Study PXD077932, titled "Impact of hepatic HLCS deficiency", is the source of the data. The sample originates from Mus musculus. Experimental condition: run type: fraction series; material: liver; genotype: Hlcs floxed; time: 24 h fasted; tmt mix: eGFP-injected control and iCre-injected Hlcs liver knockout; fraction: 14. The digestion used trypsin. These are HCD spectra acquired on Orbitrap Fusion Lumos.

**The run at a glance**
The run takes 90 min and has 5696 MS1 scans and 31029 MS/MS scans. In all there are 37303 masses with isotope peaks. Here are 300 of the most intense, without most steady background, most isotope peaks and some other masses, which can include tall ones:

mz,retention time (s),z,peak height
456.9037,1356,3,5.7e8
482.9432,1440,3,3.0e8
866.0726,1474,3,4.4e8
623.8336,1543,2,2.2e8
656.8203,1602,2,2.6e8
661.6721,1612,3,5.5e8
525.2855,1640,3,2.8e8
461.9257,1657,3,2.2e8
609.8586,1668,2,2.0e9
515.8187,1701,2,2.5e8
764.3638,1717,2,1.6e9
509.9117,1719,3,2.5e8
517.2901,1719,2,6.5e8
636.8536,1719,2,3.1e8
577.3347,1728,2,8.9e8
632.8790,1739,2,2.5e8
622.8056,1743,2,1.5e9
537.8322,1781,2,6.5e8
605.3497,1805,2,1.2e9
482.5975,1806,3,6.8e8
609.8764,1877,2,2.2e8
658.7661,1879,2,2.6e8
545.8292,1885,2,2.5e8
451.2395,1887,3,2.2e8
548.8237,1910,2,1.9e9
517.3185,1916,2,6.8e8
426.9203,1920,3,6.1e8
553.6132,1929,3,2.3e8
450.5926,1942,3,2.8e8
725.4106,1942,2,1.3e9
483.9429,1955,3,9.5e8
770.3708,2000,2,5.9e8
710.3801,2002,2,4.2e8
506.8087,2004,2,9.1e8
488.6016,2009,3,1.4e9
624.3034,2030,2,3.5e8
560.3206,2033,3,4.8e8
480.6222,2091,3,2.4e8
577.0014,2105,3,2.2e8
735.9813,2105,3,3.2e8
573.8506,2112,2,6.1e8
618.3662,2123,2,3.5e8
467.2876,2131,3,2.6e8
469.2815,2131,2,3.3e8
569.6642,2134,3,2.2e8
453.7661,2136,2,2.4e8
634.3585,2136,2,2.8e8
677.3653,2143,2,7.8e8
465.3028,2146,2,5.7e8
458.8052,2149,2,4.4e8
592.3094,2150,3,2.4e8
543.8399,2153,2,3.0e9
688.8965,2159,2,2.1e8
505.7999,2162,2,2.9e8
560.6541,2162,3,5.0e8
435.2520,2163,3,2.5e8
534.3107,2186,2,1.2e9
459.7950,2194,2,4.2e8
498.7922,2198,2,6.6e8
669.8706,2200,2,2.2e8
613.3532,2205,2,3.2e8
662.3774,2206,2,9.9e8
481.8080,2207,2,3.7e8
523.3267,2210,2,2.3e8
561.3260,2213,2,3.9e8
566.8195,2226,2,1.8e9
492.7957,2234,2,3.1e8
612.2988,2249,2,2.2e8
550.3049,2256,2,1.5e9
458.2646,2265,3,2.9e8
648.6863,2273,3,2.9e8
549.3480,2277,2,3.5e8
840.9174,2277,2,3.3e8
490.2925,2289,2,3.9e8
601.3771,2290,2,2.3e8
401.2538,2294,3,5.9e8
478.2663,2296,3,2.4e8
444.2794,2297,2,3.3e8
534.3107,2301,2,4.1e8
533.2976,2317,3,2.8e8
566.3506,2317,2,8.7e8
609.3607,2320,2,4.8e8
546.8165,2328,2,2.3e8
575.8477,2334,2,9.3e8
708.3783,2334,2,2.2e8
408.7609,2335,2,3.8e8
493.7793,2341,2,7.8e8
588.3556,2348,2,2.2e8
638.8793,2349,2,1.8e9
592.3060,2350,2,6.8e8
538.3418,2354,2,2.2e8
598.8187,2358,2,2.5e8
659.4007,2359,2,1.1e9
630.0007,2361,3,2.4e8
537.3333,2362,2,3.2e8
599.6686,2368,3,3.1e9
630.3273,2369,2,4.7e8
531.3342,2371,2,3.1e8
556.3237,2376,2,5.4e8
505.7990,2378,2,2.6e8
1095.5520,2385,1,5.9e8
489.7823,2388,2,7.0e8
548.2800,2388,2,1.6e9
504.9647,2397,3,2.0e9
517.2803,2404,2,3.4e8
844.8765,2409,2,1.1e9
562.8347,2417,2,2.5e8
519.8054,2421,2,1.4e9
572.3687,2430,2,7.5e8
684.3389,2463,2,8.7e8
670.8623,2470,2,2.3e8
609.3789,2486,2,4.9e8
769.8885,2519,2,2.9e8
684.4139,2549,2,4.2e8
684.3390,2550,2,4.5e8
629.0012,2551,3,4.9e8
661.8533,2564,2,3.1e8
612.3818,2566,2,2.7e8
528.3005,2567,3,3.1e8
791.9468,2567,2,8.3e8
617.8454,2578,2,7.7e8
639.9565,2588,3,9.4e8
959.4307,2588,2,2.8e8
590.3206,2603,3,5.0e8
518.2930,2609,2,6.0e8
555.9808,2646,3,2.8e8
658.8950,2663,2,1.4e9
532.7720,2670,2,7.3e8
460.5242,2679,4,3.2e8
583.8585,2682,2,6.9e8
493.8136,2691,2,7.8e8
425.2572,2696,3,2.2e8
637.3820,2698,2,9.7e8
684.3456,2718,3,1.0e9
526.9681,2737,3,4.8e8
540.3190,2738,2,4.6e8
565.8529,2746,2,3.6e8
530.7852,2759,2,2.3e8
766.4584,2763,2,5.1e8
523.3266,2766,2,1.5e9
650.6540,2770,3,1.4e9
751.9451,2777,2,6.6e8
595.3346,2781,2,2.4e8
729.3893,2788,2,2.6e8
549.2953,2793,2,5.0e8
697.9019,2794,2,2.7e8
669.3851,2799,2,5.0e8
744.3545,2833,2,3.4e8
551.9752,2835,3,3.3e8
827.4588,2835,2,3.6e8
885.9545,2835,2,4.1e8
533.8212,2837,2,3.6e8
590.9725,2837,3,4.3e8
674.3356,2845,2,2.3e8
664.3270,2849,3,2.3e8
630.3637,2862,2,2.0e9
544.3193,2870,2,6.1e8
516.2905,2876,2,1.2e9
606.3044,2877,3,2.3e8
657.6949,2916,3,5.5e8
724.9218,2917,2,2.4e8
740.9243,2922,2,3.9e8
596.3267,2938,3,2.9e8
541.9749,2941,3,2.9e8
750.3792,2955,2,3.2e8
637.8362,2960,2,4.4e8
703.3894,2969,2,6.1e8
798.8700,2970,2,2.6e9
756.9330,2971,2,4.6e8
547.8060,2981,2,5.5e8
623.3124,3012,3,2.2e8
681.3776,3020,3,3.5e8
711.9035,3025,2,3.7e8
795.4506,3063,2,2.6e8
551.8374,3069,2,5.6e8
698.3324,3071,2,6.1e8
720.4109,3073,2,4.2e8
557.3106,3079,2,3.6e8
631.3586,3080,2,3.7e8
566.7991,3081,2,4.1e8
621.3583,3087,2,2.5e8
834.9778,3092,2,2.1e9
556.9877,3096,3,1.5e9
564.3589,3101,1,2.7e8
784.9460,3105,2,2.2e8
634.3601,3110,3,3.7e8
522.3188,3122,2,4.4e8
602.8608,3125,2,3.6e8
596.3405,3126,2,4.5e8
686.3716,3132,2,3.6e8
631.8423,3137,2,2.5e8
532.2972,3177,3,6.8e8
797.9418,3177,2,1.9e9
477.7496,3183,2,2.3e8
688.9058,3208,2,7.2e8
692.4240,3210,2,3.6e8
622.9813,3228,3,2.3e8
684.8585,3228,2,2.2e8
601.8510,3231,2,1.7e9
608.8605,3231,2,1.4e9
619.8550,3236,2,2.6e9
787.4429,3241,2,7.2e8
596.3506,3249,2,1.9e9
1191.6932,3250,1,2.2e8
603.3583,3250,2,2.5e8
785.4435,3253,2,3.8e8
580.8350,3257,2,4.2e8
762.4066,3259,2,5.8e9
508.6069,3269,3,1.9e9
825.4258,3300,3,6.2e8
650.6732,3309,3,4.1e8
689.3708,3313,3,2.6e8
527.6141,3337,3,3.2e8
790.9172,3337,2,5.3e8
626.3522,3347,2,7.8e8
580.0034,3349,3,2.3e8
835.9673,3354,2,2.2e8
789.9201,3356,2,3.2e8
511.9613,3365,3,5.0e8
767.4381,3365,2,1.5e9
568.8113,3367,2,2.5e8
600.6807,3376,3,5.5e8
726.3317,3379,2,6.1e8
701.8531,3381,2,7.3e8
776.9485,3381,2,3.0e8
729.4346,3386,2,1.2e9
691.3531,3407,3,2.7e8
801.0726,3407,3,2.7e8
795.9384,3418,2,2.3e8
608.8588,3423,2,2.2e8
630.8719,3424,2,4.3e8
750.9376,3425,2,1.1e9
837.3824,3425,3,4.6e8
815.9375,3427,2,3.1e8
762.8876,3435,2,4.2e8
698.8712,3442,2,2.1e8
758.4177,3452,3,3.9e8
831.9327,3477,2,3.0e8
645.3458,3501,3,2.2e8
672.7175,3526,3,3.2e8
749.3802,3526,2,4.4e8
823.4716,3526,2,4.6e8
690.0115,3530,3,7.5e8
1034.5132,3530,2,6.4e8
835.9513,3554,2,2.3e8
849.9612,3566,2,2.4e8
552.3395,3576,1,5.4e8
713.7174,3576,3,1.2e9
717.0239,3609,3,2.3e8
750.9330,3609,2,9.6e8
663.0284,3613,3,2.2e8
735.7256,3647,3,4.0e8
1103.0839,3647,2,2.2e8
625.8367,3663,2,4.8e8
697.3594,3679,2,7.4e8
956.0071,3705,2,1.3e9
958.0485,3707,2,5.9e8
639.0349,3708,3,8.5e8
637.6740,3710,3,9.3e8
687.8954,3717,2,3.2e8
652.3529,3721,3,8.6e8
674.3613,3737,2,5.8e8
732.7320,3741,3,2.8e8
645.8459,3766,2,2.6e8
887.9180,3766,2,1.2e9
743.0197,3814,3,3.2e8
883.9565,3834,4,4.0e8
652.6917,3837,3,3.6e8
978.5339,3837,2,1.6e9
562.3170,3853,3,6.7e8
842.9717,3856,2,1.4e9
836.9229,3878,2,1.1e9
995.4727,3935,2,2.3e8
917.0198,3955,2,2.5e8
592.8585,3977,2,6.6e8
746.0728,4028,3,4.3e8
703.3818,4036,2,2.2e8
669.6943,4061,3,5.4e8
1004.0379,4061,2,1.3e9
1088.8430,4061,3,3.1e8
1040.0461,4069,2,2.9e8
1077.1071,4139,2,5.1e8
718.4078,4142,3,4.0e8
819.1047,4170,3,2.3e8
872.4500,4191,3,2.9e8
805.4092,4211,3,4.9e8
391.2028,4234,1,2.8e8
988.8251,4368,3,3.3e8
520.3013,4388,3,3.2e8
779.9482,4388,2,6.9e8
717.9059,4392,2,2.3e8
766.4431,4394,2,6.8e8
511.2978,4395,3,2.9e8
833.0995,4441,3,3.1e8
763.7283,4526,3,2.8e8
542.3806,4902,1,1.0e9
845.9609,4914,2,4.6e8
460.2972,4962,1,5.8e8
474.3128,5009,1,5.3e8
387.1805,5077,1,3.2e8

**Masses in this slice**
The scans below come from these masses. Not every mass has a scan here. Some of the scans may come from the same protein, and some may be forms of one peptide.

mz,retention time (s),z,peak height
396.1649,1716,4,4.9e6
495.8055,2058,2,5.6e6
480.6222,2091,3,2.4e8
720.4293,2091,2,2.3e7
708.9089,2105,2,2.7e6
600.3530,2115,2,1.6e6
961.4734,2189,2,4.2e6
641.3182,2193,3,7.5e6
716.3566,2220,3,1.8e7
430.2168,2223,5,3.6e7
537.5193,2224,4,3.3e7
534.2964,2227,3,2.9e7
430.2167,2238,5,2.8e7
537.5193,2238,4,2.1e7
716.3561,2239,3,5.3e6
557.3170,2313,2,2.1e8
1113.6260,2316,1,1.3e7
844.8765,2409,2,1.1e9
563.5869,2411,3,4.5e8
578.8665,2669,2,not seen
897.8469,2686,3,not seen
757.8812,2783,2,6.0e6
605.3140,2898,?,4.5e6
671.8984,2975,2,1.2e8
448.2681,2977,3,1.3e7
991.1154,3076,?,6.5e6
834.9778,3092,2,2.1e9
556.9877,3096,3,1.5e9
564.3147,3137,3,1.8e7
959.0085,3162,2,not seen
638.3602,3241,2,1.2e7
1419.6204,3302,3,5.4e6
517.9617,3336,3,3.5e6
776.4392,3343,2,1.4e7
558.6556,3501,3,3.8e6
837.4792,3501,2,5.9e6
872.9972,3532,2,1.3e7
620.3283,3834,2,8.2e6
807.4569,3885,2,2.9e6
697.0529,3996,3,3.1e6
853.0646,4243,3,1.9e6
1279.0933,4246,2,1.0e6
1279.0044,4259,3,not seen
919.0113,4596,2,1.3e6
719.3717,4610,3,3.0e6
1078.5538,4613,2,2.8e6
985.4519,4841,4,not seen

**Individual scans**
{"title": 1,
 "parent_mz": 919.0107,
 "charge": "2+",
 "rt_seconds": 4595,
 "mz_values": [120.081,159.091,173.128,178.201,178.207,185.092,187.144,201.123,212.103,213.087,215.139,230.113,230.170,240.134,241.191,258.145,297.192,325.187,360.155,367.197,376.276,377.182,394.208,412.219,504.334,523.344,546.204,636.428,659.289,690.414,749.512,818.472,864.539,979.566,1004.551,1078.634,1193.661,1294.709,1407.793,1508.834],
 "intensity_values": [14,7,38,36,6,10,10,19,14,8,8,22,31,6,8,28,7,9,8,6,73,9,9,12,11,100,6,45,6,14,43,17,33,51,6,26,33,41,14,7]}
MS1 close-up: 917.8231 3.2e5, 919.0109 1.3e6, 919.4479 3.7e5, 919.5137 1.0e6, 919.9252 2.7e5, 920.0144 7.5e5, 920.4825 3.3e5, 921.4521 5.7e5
Peptide: SIGATLTDVDDLIFK(tmt)
Estimated probability: 99%
Fragment ions: y2 523.344, y1 376.276, y6 979.566, y3 636.428, y4 749.512, y9 1294.709, a2 173.128, y5 864.539, y8 1193.661, tag ion 230.170, b3 258.145, y7 1078.634, int(GAT) 230.113, b2 201.123, immonium F 120.081, y10 1407.793, int(GAT-H2O) 212.103, b5-H2O 412.219, int(TL-CO) 187.144, int(TL) 215.139, y11 1508.834, b3-H2O 240.134

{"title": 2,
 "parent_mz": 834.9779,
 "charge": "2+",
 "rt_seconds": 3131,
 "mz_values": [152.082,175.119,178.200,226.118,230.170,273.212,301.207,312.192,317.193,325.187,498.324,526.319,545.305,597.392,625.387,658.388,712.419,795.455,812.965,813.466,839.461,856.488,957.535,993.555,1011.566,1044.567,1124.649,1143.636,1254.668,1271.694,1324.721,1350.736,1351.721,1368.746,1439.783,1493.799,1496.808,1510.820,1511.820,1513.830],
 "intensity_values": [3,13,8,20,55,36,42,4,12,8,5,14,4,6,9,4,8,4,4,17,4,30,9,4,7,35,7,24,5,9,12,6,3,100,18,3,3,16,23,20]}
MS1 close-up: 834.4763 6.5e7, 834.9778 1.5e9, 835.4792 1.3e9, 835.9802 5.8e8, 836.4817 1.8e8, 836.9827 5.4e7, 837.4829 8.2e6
Peptide: (tmt)-APQVSTPTLVEAAR
Estimated probability: 99%
Fragment ions: y13 1368.746, tag ion 230.170, b1 301.207, a1 273.212, y10 1044.567, y8 856.488, y11 1143.636, int(PQ) 226.118, b6 813.466, b3 526.319, y1 175.119, y3 317.193, y9 957.535, y12 1271.694, b4 625.387, int(PQV) 325.187, b5 712.419, b9 1124.649, b8 1011.566, y13-H2O 1350.736, a4 597.392, y12-NH3 1254.668, a3 498.324, y8-NH3 839.461, b8-H2O 993.555, b6-H2O 795.455, int(PTL) 312.192, y6 658.388, y5 545.305, y13-NH3 1351.721

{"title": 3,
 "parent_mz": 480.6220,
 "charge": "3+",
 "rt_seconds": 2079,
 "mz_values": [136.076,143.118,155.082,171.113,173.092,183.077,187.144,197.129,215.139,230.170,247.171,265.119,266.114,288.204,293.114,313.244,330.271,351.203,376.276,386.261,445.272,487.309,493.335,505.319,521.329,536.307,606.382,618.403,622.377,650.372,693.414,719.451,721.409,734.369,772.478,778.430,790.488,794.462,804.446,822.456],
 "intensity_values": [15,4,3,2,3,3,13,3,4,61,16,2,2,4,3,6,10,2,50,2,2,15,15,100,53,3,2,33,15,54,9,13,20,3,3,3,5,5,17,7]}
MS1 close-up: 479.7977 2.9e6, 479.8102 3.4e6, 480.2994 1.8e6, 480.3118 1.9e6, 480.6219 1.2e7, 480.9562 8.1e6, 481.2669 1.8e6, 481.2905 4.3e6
Peptide: K(tmt)YEATLEK(tmt)
Estimated probability: 95%
Fragment ions: y2 505.319, tag ion 230.170, b3 650.372, b2 521.329, y1 376.276, y3 618.403, b4 721.409, b5-H2O 804.446, y2-H2O 487.309, immonium Y 136.076, a3 622.377, a2 493.335, int(TL-CO) 187.144, y4 719.451, a1 330.271, a4 693.414, b5 822.456, a5 794.462, y5 790.488, int(TL) 215.139, int(AT) 173.092, int(YE) 293.114, y5-H2O 772.478, int(TL-H2O) 197.129, int(AT-H2O) 155.082, int(YE-CO) 265.119

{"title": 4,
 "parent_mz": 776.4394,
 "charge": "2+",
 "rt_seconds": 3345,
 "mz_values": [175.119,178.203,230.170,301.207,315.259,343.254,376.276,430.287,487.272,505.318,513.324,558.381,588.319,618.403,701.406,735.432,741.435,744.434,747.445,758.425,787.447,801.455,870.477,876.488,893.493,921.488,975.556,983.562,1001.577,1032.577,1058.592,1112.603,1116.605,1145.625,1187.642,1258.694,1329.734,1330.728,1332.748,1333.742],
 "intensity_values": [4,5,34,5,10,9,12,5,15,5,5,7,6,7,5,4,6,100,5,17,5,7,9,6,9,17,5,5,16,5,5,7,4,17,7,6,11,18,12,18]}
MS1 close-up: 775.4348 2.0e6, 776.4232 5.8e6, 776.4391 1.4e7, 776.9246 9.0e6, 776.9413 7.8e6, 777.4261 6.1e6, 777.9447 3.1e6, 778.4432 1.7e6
Peptide: (tmt)-ISM(ox)VEELEK(tmt)
Estimated probability: 90%
Fragment ions: tag ion 230.170, y8-CH4SO 1145.625, y1 376.276, a1 315.259, b1 343.254, b6-CH4SO 870.477, b8-CH4SO 1112.603, y3 618.403, y5 876.488, b5-CH4SO 741.435, b7-CH4SO 983.562, b2 430.287, y6 975.556, y2 505.318, y4 747.445, b3-CH4SO 513.324, y7-CH4SO 1058.592
Likely co-fragmented peptide: (tmt)-AADTIGYPVM(ox)IR (2+), giving y1 175.119, b3 487.272, b4 588.319, b5 701.406, b6 758.425, b7 921.488

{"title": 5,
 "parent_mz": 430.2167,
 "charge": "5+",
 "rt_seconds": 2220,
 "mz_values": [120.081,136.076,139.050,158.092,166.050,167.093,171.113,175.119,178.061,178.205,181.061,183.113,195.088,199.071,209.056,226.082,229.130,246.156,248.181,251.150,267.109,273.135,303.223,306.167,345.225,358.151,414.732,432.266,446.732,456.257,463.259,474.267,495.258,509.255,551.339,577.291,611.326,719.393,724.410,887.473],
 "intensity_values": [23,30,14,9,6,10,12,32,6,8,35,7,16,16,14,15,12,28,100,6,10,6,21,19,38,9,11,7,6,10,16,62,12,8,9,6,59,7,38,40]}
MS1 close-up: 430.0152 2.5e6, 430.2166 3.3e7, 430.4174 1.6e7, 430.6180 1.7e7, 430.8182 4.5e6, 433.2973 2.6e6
Peptide: (tmt)-ENPTTFM(ox)GHYLHEVAR
Estimated probability: 90%
Fragment ions: y4 474.267, y5 611.326, y7 887.473, y3 345.225, y6 724.410, y1 175.119, immonium Y 136.076, y2 246.156, immonium F 120.081, y5²⁺ 306.167, int(GH) 195.088, int(VA) 171.113, y2-NH3 229.130, y4-H2O 456.257, int(GH-CO) 167.093, int(HE) 267.109, y1-NH3 158.092, int(GHY) 358.151, int(LH) 251.150

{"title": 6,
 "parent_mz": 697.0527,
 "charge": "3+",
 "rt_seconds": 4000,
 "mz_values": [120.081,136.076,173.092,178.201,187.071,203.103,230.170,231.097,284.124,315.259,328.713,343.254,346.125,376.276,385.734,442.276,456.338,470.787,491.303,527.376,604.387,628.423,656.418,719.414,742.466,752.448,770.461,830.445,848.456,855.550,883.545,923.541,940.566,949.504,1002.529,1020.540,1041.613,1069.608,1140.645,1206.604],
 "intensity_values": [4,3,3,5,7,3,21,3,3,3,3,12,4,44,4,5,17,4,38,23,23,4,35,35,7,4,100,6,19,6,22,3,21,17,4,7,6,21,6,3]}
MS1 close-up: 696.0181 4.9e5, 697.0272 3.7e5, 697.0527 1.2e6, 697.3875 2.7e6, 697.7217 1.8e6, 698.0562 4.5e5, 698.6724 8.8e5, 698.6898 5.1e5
Peptide: (tmt)-ILAENLGEATEDLDK(tmt)
Estimated probability: 99%
Fragment ions: b5 770.461, y1 376.276, y2 491.303, y4 719.414, b4 656.418, y3 604.387, b3 527.376, b6 883.545, b7 940.566, b8 1069.608, tag ion 230.170, y5 848.456, b2 456.338, y6 949.504, b1 343.254, int(GE) 187.071, a5 742.466, y7 1020.540, a8 1041.613, b9 1140.645, a6 855.550, y5-H2O 830.445, b5-H2O 752.448, int(TED) 346.125, a4 628.423, y7-H2O 1002.529, a1 315.259, y9 1206.604, int(TE) 231.097, int(TE-CO) 203.103, b7-NH3 923.541, int(AT) 173.092

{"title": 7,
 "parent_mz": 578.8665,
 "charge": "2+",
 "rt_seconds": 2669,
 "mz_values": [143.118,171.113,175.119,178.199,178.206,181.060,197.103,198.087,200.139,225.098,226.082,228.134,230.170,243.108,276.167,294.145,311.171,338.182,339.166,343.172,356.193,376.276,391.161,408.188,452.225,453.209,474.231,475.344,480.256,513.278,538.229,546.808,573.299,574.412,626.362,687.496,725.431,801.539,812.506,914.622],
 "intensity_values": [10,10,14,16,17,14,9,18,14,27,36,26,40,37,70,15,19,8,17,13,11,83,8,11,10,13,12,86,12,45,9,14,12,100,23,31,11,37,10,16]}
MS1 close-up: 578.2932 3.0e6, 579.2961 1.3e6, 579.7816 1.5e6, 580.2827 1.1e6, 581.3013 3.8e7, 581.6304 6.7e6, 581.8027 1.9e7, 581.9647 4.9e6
Peptide: QNINIVVK(tmt)
Estimated probability: 99%
Fragment ions: y3 574.412, y2 475.344, y1 376.276, tag ion 230.170, y5 801.539, b2 243.108, b2-NH3 226.082, y4 687.496, b2-H2O 225.098, int(NI) 228.134, b3-NH3 339.166, y6 914.622, int(NI-CO) 200.139, b4-NH3 453.209, b3 356.193, b4-H2O 452.225, b3-H2O 338.182

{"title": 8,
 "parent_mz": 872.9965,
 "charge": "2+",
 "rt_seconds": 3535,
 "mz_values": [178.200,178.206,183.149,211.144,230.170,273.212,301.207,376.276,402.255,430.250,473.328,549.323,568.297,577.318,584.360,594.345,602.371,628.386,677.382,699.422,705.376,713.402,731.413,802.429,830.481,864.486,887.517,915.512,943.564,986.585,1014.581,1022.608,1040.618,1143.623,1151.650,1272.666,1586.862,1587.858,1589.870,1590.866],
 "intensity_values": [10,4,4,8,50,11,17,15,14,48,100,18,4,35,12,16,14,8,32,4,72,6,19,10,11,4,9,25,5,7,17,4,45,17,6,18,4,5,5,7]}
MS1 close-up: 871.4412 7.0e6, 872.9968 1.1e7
Peptide: (tmt)-AEFQPLVEEPK(tmt)
Estimated probability: 99%
Fragment ions: y2 473.328, b4 705.376, tag ion 230.170, b2 430.250, y7 1040.618, b3 577.318, a4 677.382, b6 915.512, y4 731.413, a3 549.323, b9 1272.666, b1 301.207, b7 1014.581, b8 1143.623, y1 376.276, a2 402.255, y3 602.371, y3-H2O 584.360, y5 830.481, a1 273.212, b5 802.429, a6 887.517, int(PL) 211.144, a7 986.585, y8-NH3 1151.650, y4-H2O 713.402, y6 943.564, p-NH3²⁺ 864.486, int(PLVEE) 568.297, y7-H2O 1022.608, int(PL-CO) 183.149

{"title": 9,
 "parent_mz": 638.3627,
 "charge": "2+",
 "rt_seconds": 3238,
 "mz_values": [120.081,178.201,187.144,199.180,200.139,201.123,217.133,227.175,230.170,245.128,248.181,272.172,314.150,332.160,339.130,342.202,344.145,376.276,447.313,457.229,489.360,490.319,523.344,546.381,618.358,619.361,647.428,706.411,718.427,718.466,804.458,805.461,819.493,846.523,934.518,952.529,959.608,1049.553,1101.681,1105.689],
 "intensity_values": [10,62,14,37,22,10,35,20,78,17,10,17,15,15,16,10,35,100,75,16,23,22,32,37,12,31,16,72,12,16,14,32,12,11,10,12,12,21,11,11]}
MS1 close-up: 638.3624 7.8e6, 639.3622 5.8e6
Peptide: ILDDIC(cam)VAK(tmt)
Estimated probability: 99%
Fragment ions: y1 376.276, tag ion 230.170, y2 447.313, y4 706.411, a2 199.180, y3 546.381, int(LDD) 344.145, y7 1049.553, b2 227.175, b4 457.229, y5 819.493, b3 342.202, y6 934.518

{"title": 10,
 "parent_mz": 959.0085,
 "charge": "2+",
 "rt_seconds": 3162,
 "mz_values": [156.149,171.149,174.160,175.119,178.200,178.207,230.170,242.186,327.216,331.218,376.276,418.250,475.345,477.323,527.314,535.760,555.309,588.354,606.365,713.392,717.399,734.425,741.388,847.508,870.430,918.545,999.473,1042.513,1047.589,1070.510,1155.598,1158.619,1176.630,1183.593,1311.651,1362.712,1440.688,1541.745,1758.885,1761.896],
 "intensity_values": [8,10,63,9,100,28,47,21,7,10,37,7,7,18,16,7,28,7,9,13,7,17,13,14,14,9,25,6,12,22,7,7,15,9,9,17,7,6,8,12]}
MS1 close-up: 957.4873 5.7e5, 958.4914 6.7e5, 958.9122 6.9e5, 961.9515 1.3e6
Peptide: (tmt)-TSHWEEAIQETK(tmt)
Estimated probability: 99%
Fragment ions: tag ion 230.170, y1 376.276, b3 555.309, b6 999.473, b7 1070.510, y2 477.323, y9 1362.712, y4 734.425, a3 527.314, y8 1176.630, b5 870.430, y5 847.508, a4 713.392, b4 741.388, y7 1047.589, b1 331.218, b9 1311.651, b8 1183.593, y6 918.545, y3 606.365, b2 418.250, b10 1440.688, y3-H2O 588.354, b7²⁺ 535.760, y8-H2O 1158.619, a8 1155.598, y4-NH3 717.399, b11 1541.745, a7 1042.513

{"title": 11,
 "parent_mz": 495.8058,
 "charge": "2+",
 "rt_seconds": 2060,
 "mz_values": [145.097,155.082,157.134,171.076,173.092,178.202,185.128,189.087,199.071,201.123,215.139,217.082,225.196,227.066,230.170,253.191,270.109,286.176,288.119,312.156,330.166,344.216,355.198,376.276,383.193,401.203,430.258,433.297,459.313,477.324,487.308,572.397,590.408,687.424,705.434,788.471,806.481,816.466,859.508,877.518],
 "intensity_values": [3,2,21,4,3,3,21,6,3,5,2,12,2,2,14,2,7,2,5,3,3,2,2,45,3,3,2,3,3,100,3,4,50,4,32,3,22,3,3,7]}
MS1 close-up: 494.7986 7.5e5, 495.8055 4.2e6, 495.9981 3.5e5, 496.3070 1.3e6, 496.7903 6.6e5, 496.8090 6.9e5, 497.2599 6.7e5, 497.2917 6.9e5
Peptide: LATDLTK(tmt)
Estimated probability: 99%
Fragment ions: y2 477.324, y3 590.408, y1 376.276, y4 705.434, y5 806.481, b2 185.128, a2 157.134, tag ion 230.170, int(TD) 217.082, y6 877.518, int(ATD-H2O) 270.109, int(TD-CO) 189.087, int(ATD) 288.119, y3-H2O 572.397, y4-H2O 687.424, b4-H2O 383.193, y5-H2O 788.471, y2-H2O 459.313, int(AT) 173.092, int(TDL-H2O) 312.156, int(TDL) 330.166, b4 401.203, int(AT-CO) 145.097, y6-H2O 859.508, int(TD-H2O) 199.071, b3 286.176, y6-H2O²⁺ 430.258, y4-H2O²⁺ 344.216, int(AT-H2O) 155.082, int(LT) 215.139

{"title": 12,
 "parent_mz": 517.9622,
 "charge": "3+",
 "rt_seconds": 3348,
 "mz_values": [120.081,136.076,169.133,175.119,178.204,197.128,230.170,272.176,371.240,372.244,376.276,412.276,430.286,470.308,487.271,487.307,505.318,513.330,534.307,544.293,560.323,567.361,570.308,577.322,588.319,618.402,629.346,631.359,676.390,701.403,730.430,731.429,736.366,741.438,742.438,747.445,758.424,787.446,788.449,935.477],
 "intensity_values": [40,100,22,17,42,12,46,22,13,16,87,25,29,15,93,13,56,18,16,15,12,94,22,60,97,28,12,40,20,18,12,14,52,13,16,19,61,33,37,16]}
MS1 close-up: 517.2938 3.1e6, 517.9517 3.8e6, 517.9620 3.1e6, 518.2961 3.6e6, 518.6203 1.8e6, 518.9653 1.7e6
Same neutral mass as scan 4, in a different charge state and at about the same time. Recurring here: that scan's b2, y1, y2, y3 and y4.
Peptide: (tmt)-ISM(ox)VEELEK(tmt)
Estimated probability: 99%
Fragment ions: y1 376.276, b3 577.322, y2 505.318, tag ion 230.170, b2 430.286, y3 618.402, b2-H2O 412.276, b4 676.390, y4 747.445, b5-CH4SO 741.438, y2-H2O 487.307
Likely co-fragmented peptide: (tmt)-AADTIGYPVM(ox)IR (3+), giving y1 175.119, b2 372.244, b3 487.271, y4 534.307, b4 588.319, y5 631.359, b5 701.403, b6 758.424

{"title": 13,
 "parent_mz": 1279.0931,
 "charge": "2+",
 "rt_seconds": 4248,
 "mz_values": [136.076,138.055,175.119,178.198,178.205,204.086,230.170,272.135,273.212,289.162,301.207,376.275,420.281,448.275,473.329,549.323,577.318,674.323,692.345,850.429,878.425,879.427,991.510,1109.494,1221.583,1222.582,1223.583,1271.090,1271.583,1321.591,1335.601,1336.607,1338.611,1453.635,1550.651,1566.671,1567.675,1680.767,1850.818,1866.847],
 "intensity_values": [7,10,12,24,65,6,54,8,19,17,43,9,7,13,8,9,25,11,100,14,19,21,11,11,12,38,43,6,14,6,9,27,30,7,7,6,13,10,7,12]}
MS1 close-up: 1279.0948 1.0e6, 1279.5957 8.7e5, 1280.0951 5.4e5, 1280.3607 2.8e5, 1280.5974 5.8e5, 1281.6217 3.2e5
Peptide: (tmt)-AFEDWLNDDLGSYQGAQENR
Estimated probability: 99%
Fragment ions: b4 692.345, tag ion 230.170, b1 301.207, y11 M+1 1223.583, y11 1222.582, b3 577.318, b5 M+1 879.427, a1 273.212, b5 878.425, y2 289.162, a5 850.429, b2 448.275, y1 175.119, b14-NH3 1866.847, y10 1109.494, b6 991.510, y6 674.323, b9 1335.601, a3 549.323, y2-NH3 272.135, a2 420.281, immonium Y 136.076, y14 1566.671

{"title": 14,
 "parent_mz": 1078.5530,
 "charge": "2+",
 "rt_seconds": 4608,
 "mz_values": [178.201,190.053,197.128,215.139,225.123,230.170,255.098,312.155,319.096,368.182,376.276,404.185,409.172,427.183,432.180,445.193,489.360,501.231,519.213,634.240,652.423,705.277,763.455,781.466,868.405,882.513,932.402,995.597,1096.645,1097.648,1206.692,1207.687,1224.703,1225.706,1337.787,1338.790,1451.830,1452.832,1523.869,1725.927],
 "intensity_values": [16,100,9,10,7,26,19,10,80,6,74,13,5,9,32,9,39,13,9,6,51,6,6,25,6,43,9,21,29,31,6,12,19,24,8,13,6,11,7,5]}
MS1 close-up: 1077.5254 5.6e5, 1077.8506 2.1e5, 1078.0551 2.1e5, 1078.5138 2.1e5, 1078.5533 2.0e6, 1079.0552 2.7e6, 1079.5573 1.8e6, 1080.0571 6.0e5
Peptide: (ac)-M(ox)ELSDANLQTLTEYLK(tmt)
Estimated probability: 99%
Fragment ions: b1 190.053, b2 319.096, y1 376.276, y3 652.423, y5 882.513, y2 489.360, b3 432.180, y7 M+1 1097.648, y7 1096.645, tag ion 230.170, y4 781.466, y8 M+1 1225.706, y6 995.597, b2-CH4SO 255.098, y8 1224.703, a3 404.185, y9 M+1 1338.790, y8-NH3 1207.687, int(TL) 215.139, b8 932.402, int(TL-H2O) 197.128, int(ELSD) 445.193, b4 519.213, y9 1337.787, b5 634.240, y8-H2O 1206.692, y4-H2O 763.455, b8-CH4SO 868.405, y10 1451.830, b3-CH4SO 368.182, b6 705.277

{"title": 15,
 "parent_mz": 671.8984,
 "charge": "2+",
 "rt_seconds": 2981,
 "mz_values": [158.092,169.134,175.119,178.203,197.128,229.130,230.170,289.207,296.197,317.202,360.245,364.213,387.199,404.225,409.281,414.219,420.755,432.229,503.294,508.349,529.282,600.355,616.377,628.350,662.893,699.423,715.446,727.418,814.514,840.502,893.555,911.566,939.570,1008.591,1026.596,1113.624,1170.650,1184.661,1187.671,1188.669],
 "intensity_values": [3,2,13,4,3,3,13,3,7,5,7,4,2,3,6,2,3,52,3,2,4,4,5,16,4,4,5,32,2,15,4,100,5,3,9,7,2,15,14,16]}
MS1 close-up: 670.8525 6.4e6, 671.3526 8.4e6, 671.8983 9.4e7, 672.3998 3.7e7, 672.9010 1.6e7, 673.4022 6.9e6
Peptide: (tmt)-SDPVVIVSAAR
Estimated probability: 99%
Fragment ions: y9 911.566, b2 432.229, b5 727.418, b4 628.350, b6 840.502, tag ion 230.170, y1 175.119, b8 1026.596, int(PVV) 296.197, int(PVVI) 409.281, b7 939.570, y7 715.446, b1 317.202, y6 616.377, a5 699.423, p-H2O²⁺ 662.893, a4 600.355, y9-H2O 893.555, b3 529.282, a1 289.207, y5 503.294, y2-NH3 229.130, y4 404.225, b8-H2O 1008.591, y1-NH3 158.092, int(PV) 197.128, int(PVVIV) 508.349, int(PV-CO) 169.134, y4-NH3 387.199, b2-H2O 414.219, y8 814.514

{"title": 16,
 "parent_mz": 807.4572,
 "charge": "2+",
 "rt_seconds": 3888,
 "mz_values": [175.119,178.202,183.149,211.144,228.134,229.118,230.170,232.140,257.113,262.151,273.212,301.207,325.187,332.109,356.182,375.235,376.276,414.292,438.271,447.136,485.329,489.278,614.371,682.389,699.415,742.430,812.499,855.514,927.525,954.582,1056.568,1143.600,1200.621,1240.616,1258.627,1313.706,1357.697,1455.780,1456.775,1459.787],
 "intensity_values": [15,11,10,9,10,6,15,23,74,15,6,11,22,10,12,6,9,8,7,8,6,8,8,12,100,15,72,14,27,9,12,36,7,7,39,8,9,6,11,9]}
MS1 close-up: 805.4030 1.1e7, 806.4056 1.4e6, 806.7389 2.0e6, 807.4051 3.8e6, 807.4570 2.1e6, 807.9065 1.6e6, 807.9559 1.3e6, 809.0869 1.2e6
Peptide: (tmt)-ALAEQLVLEAN(deam)GR
Estimated probability: 85%
Fragment ions: y2 232.140, b5 742.430, y1 175.119, tag ion 230.170, b6 855.514, b1 301.207, b7 954.582, b4 614.371, y12 1313.706, b2 414.292, y11 1200.621, a1 273.212, b3 485.329

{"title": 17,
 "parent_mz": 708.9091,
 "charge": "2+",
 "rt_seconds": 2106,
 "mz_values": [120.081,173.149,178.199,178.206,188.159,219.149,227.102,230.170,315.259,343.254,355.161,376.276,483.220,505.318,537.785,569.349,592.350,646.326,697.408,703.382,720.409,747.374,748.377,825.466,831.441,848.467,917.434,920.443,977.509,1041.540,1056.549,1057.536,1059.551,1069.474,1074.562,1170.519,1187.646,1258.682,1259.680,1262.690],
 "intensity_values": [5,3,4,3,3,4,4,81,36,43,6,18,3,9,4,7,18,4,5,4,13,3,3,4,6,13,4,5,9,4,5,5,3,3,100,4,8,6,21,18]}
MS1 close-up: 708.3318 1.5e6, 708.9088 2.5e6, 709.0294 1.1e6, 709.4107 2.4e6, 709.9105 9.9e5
Peptide: (tmt)-LPEQQSEK(tmt)
Estimated probability: 99%
Fragment ions: y7 1074.562, tag ion 230.170, b1 343.254, a1 315.259, y1 376.276, y3 592.350, y5 848.467, y4 720.409, y6 977.509, y2 505.318, b3 569.349, y5-NH3 831.441, int(PEQ) 355.161, y7-NH3 1057.536, b4 697.408, y7-H2O 1056.549, y7²⁺ 537.785, int(PE) 227.102, b5 825.466, y4-NH3 703.382, b7 1041.540, int(PEQQ) 483.220

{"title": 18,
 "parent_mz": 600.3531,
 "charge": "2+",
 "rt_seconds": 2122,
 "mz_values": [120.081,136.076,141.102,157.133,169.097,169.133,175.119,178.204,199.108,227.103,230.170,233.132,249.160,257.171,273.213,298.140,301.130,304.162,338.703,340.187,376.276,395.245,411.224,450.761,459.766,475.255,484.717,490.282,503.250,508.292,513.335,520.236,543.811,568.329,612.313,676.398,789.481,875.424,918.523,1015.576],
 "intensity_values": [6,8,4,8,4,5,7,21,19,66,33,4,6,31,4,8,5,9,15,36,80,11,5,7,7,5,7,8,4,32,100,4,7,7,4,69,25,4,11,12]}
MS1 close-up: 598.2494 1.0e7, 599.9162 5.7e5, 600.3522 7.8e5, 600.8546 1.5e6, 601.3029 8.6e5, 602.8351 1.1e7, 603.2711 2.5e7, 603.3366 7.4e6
Peptide: IAPELYHK(tmt)
Estimated probability: 99%
Fragment ions: y2 513.335, y1 376.276, y3 676.398, int(PE) 227.103, int(PEL) 340.187, tag ion 230.170, y6²⁺ 508.292, y4 789.481, int(PE-CO) 199.108, y6 1015.576, y4²⁺ 395.245, y5 918.523, immonium Y 136.076, a2 157.133, int(APE) 298.140, y5²⁺ 459.766, y7²⁺ 543.811, y5-H2O²⁺ 450.761, b4 411.224, int(YH) 301.130, int(PELY) 503.250, int(AP) 169.097, int(AP-CO) 141.102

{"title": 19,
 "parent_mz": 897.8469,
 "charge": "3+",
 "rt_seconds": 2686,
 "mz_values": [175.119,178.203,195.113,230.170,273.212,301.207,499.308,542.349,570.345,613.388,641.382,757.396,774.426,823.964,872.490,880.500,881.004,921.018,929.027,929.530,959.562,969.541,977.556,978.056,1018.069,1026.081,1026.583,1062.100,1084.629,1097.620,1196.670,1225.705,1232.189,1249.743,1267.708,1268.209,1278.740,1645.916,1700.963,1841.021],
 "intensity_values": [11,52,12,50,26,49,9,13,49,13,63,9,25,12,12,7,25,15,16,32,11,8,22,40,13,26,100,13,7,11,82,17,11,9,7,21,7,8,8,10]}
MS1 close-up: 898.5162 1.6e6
Peptide: (tmt)-APTAAPPPPPPSRPGVVVPPPPPNR
Estimated probability: 90%
Fragment ions: b5 641.382, tag ion 230.170, b1 301.207, b4 570.345, y19²⁺ M+1 978.056, y18²⁺ M+1 929.530, y20²⁺ 1026.081, a1 273.212, y7 774.426, y19²⁺ 977.556, y12 1225.705, y18²⁺ 929.027, a5 613.388, a4 542.349, b18²⁺ 959.562, y1 175.119, y7-NH3 757.396, b3 499.308, y16-NH3 1645.916, y17²⁺ 880.500

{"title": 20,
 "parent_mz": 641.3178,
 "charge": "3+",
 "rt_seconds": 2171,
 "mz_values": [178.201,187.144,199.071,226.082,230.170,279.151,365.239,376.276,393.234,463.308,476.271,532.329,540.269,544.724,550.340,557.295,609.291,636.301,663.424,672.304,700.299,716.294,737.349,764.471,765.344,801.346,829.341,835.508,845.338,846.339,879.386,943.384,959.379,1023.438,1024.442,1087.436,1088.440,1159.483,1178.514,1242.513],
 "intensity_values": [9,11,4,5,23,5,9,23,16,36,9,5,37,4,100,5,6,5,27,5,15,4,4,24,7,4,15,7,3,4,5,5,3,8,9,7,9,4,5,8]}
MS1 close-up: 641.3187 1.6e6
Peptide: (tmt)-YM(diox)C(cam)ENQATISSK(tmt)
Estimated probability: 90%
Fragment ions: y3 550.340, y2 463.308, y4 663.424, y5 764.471, tag ion 230.170, y1 376.276, b1 393.234, a1 365.239, b6 M+1 1088.440, b6 1087.436, y6 835.508, y3-H2O 532.329, b4 M+1 846.339, b3 716.294, b5 959.379, b4 845.338

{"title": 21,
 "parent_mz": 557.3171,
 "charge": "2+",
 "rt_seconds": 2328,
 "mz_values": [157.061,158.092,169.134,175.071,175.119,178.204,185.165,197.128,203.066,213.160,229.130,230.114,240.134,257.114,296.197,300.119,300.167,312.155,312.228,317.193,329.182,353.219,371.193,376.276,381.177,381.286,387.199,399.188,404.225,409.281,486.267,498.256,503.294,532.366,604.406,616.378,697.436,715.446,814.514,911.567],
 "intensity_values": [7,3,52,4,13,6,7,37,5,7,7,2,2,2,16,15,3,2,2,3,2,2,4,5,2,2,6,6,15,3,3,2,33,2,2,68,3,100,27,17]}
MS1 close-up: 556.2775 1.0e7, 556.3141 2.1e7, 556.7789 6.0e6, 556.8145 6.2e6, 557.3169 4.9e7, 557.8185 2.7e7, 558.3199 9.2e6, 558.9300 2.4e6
Relative to scan 15, this peptide measures about 229.16 Da lighter. Recurring here: that scan's y1, y4, y5, y6, y7, y8 and y9. Shifted by that mass: scan 15's b2 to 203.066, b3 to 300.119, b4 to 399.188, b5 to 498.256.
Peptide: SDPVVIVSAAR
Estimated probability: 99%
Fragment ions: y7 715.446, y6 616.378, int(PV-CO) 169.134, int(PV) 197.128, y5 503.294, y8 814.514, y9 911.567, int(PVV) 296.197, b3 300.119, y4 404.225, y1 175.119, y2-NH3 229.130, int(VI) 213.160, int(VI-CO) 185.165, y4-NH3 387.199, b4 399.188, b2 203.066, a2 175.071, a4 371.193, int(PVVI) 409.281, y1-NH3 158.092, y3-NH3 300.167, y3 317.193, y7-H2O 697.436, y5-NH3 486.267, int(VVI) 312.228, int(SAA) 230.114, int(DPV) 312.155, b5 498.256, int(VSAA) 329.182, b4-H2O 381.177

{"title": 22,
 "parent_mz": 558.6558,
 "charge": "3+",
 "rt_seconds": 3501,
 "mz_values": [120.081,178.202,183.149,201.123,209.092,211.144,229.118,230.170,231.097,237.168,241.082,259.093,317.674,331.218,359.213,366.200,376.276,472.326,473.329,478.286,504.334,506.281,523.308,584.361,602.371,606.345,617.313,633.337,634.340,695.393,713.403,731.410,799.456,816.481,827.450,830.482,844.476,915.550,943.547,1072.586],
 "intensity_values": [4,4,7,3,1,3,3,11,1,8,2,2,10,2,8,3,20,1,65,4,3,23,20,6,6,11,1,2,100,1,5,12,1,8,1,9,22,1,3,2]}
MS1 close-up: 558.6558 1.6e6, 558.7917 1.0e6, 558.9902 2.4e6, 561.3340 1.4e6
Relative to scan 8, this peptide measures about 71.03 Da lighter. Shared peaks include scan 8's y1, y2, y3, y4 and y5. Shifted by that mass: that scan's b2 to 359.213 (b1 here), b3 to 506.281 (b2 here), b4 to 634.340 (b3 here), b6 to 844.476 (b5 here), b7 to 943.547 (b6 here).
Peptide: (tmt)-EFQPLVEEPK(tmt)
Estimated probability: 99%
Fragment ions: b3 634.340, y2 473.329, b2 506.281, b5 844.476, y1 376.276, y4 731.410, tag ion 230.170, a3 606.345, y5 830.482, b1 359.213, y2²⁺ 237.168, a5 816.481, int(PL-CO) 183.149, y3-H2O 584.361, y3 602.371, y4-H2O 713.403, immonium F 120.081, a2 478.286, int(PL) 211.144, int(VE) 229.118, b6 943.547, int(VE-CO) 201.123, b7 1072.586, int(EE-H2O) 241.082, int(EE) 259.093, a1 331.218, a6 915.550, b3-NH3 617.313, b5-NH3 827.450, int(EE-CO) 231.097

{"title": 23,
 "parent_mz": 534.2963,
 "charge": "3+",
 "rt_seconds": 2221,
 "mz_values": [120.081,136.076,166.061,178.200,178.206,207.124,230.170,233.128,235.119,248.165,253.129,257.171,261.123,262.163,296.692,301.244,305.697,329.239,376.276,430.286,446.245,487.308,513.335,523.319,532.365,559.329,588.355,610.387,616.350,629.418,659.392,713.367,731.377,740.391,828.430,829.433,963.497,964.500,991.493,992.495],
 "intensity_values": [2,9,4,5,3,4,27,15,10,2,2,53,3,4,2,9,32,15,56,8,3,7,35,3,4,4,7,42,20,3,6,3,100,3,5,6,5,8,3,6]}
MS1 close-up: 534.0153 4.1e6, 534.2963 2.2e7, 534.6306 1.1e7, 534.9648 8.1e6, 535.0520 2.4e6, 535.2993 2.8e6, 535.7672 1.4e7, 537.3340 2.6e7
Peptide: (tmt)-VTGEDPYPHK(tmt)
Estimated probability: 99%
Fragment ions: b5 731.377, y1 376.276, y2²⁺ 257.171, y3 610.387, y2 513.335, y3²⁺ 305.697, tag ion 230.170, b4 616.350, int(PY-CO) 233.128, b1 329.239, int(PH) 235.119, a1 301.244, immonium Y 136.076, b2 430.286, b3 487.308, a4 588.355, b6 828.430, a7 963.497, int(PH-CO) 207.124, b5-H2O 713.367, b7 991.493, int(PY) 261.123

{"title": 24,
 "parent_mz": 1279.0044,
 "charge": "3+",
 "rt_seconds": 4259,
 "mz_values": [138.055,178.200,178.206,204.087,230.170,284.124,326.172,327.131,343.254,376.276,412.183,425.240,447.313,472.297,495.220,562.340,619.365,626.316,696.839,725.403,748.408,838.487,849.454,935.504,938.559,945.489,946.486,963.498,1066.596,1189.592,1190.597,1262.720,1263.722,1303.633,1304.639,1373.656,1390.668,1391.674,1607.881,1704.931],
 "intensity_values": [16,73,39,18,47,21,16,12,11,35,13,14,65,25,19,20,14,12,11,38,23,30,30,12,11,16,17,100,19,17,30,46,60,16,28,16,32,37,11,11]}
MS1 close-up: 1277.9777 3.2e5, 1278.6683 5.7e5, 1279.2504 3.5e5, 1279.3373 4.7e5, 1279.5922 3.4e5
Peptide: (tmt)-IEFETNPENSPADQTLIVQSQPVEVIYDAK(tmt) via the M+2 peak
Estimated probability: 99%
Fragment ions: b6 963.498, y2 447.313, y9 M+1 1263.722, tag ion 230.170, y9 1262.720, y4 725.403, b10 M+1 1391.674, y1 376.276, b10 1390.668, b8 M+1 1190.597, b5 849.454, y5 838.487, b9 M+1 1304.639, b2 472.297, b4 748.408, int(PAD) 284.124, y3 562.340, y7 1066.596, b8 1189.592, b6-H2O M+1 946.486, b9 1303.633, b6-H2O 945.489, int(PVE) 326.172, b3 619.365, int(PVEV) 425.240, int(PADQ) 412.183, a6 935.504, int(PADQTL) 626.316, y13 1704.931, b1 343.254

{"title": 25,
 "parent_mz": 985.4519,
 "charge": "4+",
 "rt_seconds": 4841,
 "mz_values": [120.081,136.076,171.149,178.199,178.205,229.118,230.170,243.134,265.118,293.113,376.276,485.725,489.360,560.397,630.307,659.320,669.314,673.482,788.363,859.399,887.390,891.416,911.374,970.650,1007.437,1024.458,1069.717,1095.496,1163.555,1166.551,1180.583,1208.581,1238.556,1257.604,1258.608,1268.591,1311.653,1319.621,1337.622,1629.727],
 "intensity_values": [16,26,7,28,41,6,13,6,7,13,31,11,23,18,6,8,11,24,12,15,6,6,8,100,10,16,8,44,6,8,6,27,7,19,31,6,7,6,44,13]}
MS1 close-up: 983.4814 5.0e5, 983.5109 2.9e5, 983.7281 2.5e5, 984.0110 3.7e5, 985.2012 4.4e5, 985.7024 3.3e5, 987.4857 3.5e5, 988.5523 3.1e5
Peptide: (tmt)-AAGDDEAM(ox)FIDENFC(cam)TALEYGLPPTAGWGMGIDR via the M+3 peak
Estimated probability: 60%
Fragment ions: y12 M+1 1258.608, immonium Y 136.076, y12 1257.604, immonium F 120.081, b7 859.399, tag ion 230.170, b6 788.363, b5 659.320, y8 891.416, y6-H2O 630.307

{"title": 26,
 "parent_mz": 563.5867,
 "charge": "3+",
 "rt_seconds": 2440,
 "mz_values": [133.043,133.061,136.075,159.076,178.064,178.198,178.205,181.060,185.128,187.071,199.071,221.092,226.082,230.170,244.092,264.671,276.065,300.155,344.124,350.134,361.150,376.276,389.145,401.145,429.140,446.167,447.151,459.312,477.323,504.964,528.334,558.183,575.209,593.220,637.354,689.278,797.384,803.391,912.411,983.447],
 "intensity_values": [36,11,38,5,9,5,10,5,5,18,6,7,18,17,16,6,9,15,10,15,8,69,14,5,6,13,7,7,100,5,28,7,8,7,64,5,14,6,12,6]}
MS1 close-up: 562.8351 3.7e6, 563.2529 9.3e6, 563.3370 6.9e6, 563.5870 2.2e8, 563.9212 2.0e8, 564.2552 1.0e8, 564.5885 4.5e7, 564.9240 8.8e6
Peptide: ENYGELADC(cam)C(cam)TK(tmt)
Estimated probability: 99%
Fragment ions: y2 477.323, y1 376.276, y3 637.354, immonium Y 136.075, immonium C(cam) 133.043, int(GE) 187.071, b2-H2O 226.082, tag ion 230.170, b2 244.092, int(YGE) 350.134, int(GEL) 300.155, y4 797.384, b3-H2O 389.145, b4-H2O 446.167, y5 912.411, int(DC(cam)) 276.065, b5-H2O 575.209, int(YG) 221.092, b5 593.220, y2-H2O 459.312, b4-NH3 447.151, y6 983.447, int(LA) 185.128, int(GE-CO) 159.076, b6-NH3 689.278

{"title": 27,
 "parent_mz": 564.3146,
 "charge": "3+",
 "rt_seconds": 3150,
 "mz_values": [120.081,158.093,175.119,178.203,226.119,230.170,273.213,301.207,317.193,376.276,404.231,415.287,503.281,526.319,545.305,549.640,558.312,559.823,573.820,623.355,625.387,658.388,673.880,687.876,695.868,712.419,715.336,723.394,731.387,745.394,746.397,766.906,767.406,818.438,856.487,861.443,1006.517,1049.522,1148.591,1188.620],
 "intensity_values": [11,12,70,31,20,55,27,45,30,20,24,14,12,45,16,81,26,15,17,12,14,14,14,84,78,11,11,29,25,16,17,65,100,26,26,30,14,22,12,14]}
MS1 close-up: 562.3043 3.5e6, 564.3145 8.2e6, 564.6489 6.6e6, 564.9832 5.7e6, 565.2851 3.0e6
Peptide: unidentified

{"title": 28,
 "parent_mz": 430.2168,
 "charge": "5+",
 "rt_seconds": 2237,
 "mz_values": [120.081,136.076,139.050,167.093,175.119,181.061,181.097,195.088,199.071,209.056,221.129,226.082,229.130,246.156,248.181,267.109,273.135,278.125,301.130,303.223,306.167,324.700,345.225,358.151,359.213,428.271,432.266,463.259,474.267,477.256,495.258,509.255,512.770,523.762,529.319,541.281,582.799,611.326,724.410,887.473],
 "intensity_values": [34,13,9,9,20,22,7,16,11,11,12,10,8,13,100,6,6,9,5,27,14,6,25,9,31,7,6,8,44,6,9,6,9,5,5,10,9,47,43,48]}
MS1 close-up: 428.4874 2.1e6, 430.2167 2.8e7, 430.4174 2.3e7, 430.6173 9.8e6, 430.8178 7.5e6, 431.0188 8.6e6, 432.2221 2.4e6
Same precursor as scan 5 and at about the same time. The peaks in common include scan 5's y1, y2, y3, y4, y5, y5²⁺, y6 and y7.
Peptide: (tmt)-ENPTTFM(ox)GHYLHEVAR
Estimated probability: 99%
Fragment ions: y7 887.473, y5 611.326, y4 474.267, y6 724.410, immonium F 120.081, b1 359.213, y3 345.225, y1 175.119, int(GH) 195.088, y5²⁺ 306.167, y2 246.156, immonium Y 136.076, y9²⁺ 541.281, int(GHY) 358.151, int(GH-CO) 167.093, y8²⁺ 512.770, y2-NH3 229.130, int(HE) 267.109, int(HY-CO) 273.135, int(HY) 301.130

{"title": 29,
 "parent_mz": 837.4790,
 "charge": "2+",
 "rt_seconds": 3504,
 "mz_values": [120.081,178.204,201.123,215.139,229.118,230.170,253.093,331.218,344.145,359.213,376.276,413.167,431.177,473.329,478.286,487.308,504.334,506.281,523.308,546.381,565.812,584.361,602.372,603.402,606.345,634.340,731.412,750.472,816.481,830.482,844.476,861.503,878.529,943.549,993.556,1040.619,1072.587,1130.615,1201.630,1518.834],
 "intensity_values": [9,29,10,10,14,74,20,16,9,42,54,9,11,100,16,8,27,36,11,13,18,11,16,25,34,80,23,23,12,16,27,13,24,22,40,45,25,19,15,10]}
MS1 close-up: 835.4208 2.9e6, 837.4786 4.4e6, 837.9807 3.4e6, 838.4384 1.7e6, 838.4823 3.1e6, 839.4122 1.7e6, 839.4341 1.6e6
Same neutral mass as scan 22, at another charge and at about the same time. Recurring here: that scan's b5, b6, b7, y1, y2, y3, y4 and y5.
Peptide: (tmt)-EFQPLVEEPK(tmt)
Estimated probability: 99%
Fragment ions: y2 473.329, b3 634.340, tag ion 230.170, y1 376.276, y7 1040.619, b1 359.213, b2 506.281, a3 606.345, b5 844.476, b7 1072.587, y4 731.412, b6 943.549, y3 602.372, a2 478.286, y5 830.482, a1 331.218, b8 1201.630, int(VE) 229.118, a5 816.481, y3-H2O 584.361, int(VE-CO) 201.123, immonium F 120.081

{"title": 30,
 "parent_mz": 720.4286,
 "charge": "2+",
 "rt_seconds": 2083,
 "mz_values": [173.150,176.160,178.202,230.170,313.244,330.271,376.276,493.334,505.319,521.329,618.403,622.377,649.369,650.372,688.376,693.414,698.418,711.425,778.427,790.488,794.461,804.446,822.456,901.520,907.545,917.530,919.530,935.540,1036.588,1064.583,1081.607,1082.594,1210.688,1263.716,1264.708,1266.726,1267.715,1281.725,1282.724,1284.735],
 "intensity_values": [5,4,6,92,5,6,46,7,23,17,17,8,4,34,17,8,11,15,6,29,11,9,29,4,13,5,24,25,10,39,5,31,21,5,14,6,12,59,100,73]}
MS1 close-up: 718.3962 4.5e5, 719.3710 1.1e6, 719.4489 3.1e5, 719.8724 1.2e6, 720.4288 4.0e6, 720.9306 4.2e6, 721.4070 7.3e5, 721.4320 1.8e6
The same neutral mass as scan 3, in a different charge state and at about the same time. The peaks in common include that scan's b2, b3, b5, y1, y2, y3 and y5.
Peptide: K(tmt)YEATLEK(tmt)
Estimated probability: 65%
Other candidates: (tmt)-KYEATLEK(tmt) (25%)
Fragment ions, assuming the first: tag ion 230.170, y1 376.276, b7 1064.583, b3 650.372, y7 1082.594, y5 790.488, b5 822.456, b6 935.540, y6 919.530, y2 505.319, b2 521.329, y3 618.403, p-H2O²⁺ 711.425, a6 907.545, a5 794.461, a7 1036.588, b5-H2O 804.446, a3 622.377, a2 493.334, a1 330.271, b6-H2O 917.530, y6-H2O 901.520

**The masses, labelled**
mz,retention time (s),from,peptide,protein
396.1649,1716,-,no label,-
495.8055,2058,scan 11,LATDLTK(tmt),Alb
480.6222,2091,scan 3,K(tmt)YEATLEK(tmt),Alb
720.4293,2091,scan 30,K(tmt)YEATLEK(tmt) (site uncertain),Alb
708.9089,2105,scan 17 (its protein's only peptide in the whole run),(tmt)-LPEQQSEK(tmt),Arfgef2 (rests on one peptide)
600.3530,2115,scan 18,IAPELYHK(tmt),Kars1
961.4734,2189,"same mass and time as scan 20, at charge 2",(tmt)-YM(diox)C(cam)ENQATISSK(tmt),Alb
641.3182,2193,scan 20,(tmt)-YM(diox)C(cam)ENQATISSK(tmt),Alb
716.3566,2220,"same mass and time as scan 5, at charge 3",(tmt)-ENPTTFM(ox)GHYLHEVAR,Alb
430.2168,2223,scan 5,(tmt)-ENPTTFM(ox)GHYLHEVAR,Alb
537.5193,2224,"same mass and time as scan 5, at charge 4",(tmt)-ENPTTFM(ox)GHYLHEVAR,Alb
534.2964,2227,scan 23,(tmt)-VTGEDPYPHK(tmt),Kars1
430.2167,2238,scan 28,(tmt)-ENPTTFM(ox)GHYLHEVAR,Alb
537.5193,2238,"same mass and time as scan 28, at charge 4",(tmt)-ENPTTFM(ox)GHYLHEVAR,Alb
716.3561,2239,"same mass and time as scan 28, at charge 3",(tmt)-ENPTTFM(ox)GHYLHEVAR,Alb
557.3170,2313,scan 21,SDPVVIVSAAR,Acat2
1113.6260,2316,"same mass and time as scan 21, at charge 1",SDPVVIVSAAR,Acat2
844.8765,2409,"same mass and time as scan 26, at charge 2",ENYGELADC(cam)C(cam)TK(tmt),Alb
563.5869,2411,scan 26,ENYGELADC(cam)C(cam)TK(tmt),Alb
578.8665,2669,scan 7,QNINIVVK(tmt),Vps13c
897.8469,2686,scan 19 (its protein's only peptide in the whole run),(tmt)-APTAAPPPPPPSRPGVVVPPPPPNR,Wasl (rests on one peptide)
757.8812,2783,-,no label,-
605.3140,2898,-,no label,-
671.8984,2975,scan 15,(tmt)-SDPVVIVSAAR,Acat2
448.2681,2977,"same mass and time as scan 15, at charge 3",(tmt)-SDPVVIVSAAR,Acat2
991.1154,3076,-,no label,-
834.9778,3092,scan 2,(tmt)-APQVSTPTLVEAAR,Alb
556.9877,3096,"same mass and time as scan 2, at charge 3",(tmt)-APQVSTPTLVEAAR,Alb
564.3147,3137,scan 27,no label,-
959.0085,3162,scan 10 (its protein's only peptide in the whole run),(tmt)-TSHWEEAIQETK(tmt),Nanp (rests on one peptide)
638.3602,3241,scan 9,ILDDIC(cam)VAK(tmt),Kars1
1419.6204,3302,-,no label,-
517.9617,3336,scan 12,(tmt)-ISM(ox)VEELEK(tmt),Kars1
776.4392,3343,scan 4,(tmt)-ISM(ox)VEELEK(tmt),Kars1
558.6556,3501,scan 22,(tmt)-EFQPLVEEPK(tmt),Alb
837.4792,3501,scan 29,(tmt)-EFQPLVEEPK(tmt),Alb
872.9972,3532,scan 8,(tmt)-AEFQPLVEEPK(tmt),Alb
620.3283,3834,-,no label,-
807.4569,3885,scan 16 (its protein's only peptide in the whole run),(tmt)-ALAEQLVLEAN(deam)GR,Hsd3b7 (rests on one peptide)
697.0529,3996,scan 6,(tmt)-ILAENLGEATEDLDK(tmt),Vps13c
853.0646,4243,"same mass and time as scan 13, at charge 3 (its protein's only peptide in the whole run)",(tmt)-AFEDWLNDDLGSYQGAQENR,Arfgap1 (rests on one peptide)
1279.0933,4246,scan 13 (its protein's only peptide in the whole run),(tmt)-AFEDWLNDDLGSYQGAQENR,Arfgap1 (rests on one peptide)
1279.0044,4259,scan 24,(tmt)-IEFETNPENSPADQTLIVQSQPVEVIYDAK(tmt) via the M+2 peak,Vps13c
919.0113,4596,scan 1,SIGATLTDVDDLIFK(tmt),Vps13c
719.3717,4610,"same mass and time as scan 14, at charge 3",(ac)-M(ox)ELSDANLQTLTEYLK(tmt),Cse1l
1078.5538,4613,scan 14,(ac)-M(ox)ELSDANLQTLTEYLK(tmt),Cse1l
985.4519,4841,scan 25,(tmt)-AAGDDEAM(ox)FIDENFC(cam)TALEYGLPPTAGWGMGIDR via the M+3 peak (uncertain),"Kars1, if the peptide is right"

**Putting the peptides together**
- Scans 1, 6, 7 and 24: 4 peptides of Intermembrane lipid transfer protein VPS13C (Vps13c, Q8BX70). These scans cover residues 609-638, 1364-1378, 2186-2193 and 3362-3376 of its 3748 residues.
- Scans 2, 3, 5, 8, 11, 20, 22, 26, 28, 29 and 30: 8 peptides of Albumin (Alb, P07724). These scans cover residues 106-117, 153-168, 258-264, 287-298, 376-383, 399-409 and 439-452 of its 608 residues.
- Scans 4, 9, 12, 18 and 23: 4 peptides of Lysine--tRNA ligase (Kars1, Q99MN1). These scans cover residues 87-96, 296-303, 392-400 and 420-428 of its 595 residues. Scan 25 may belong here too.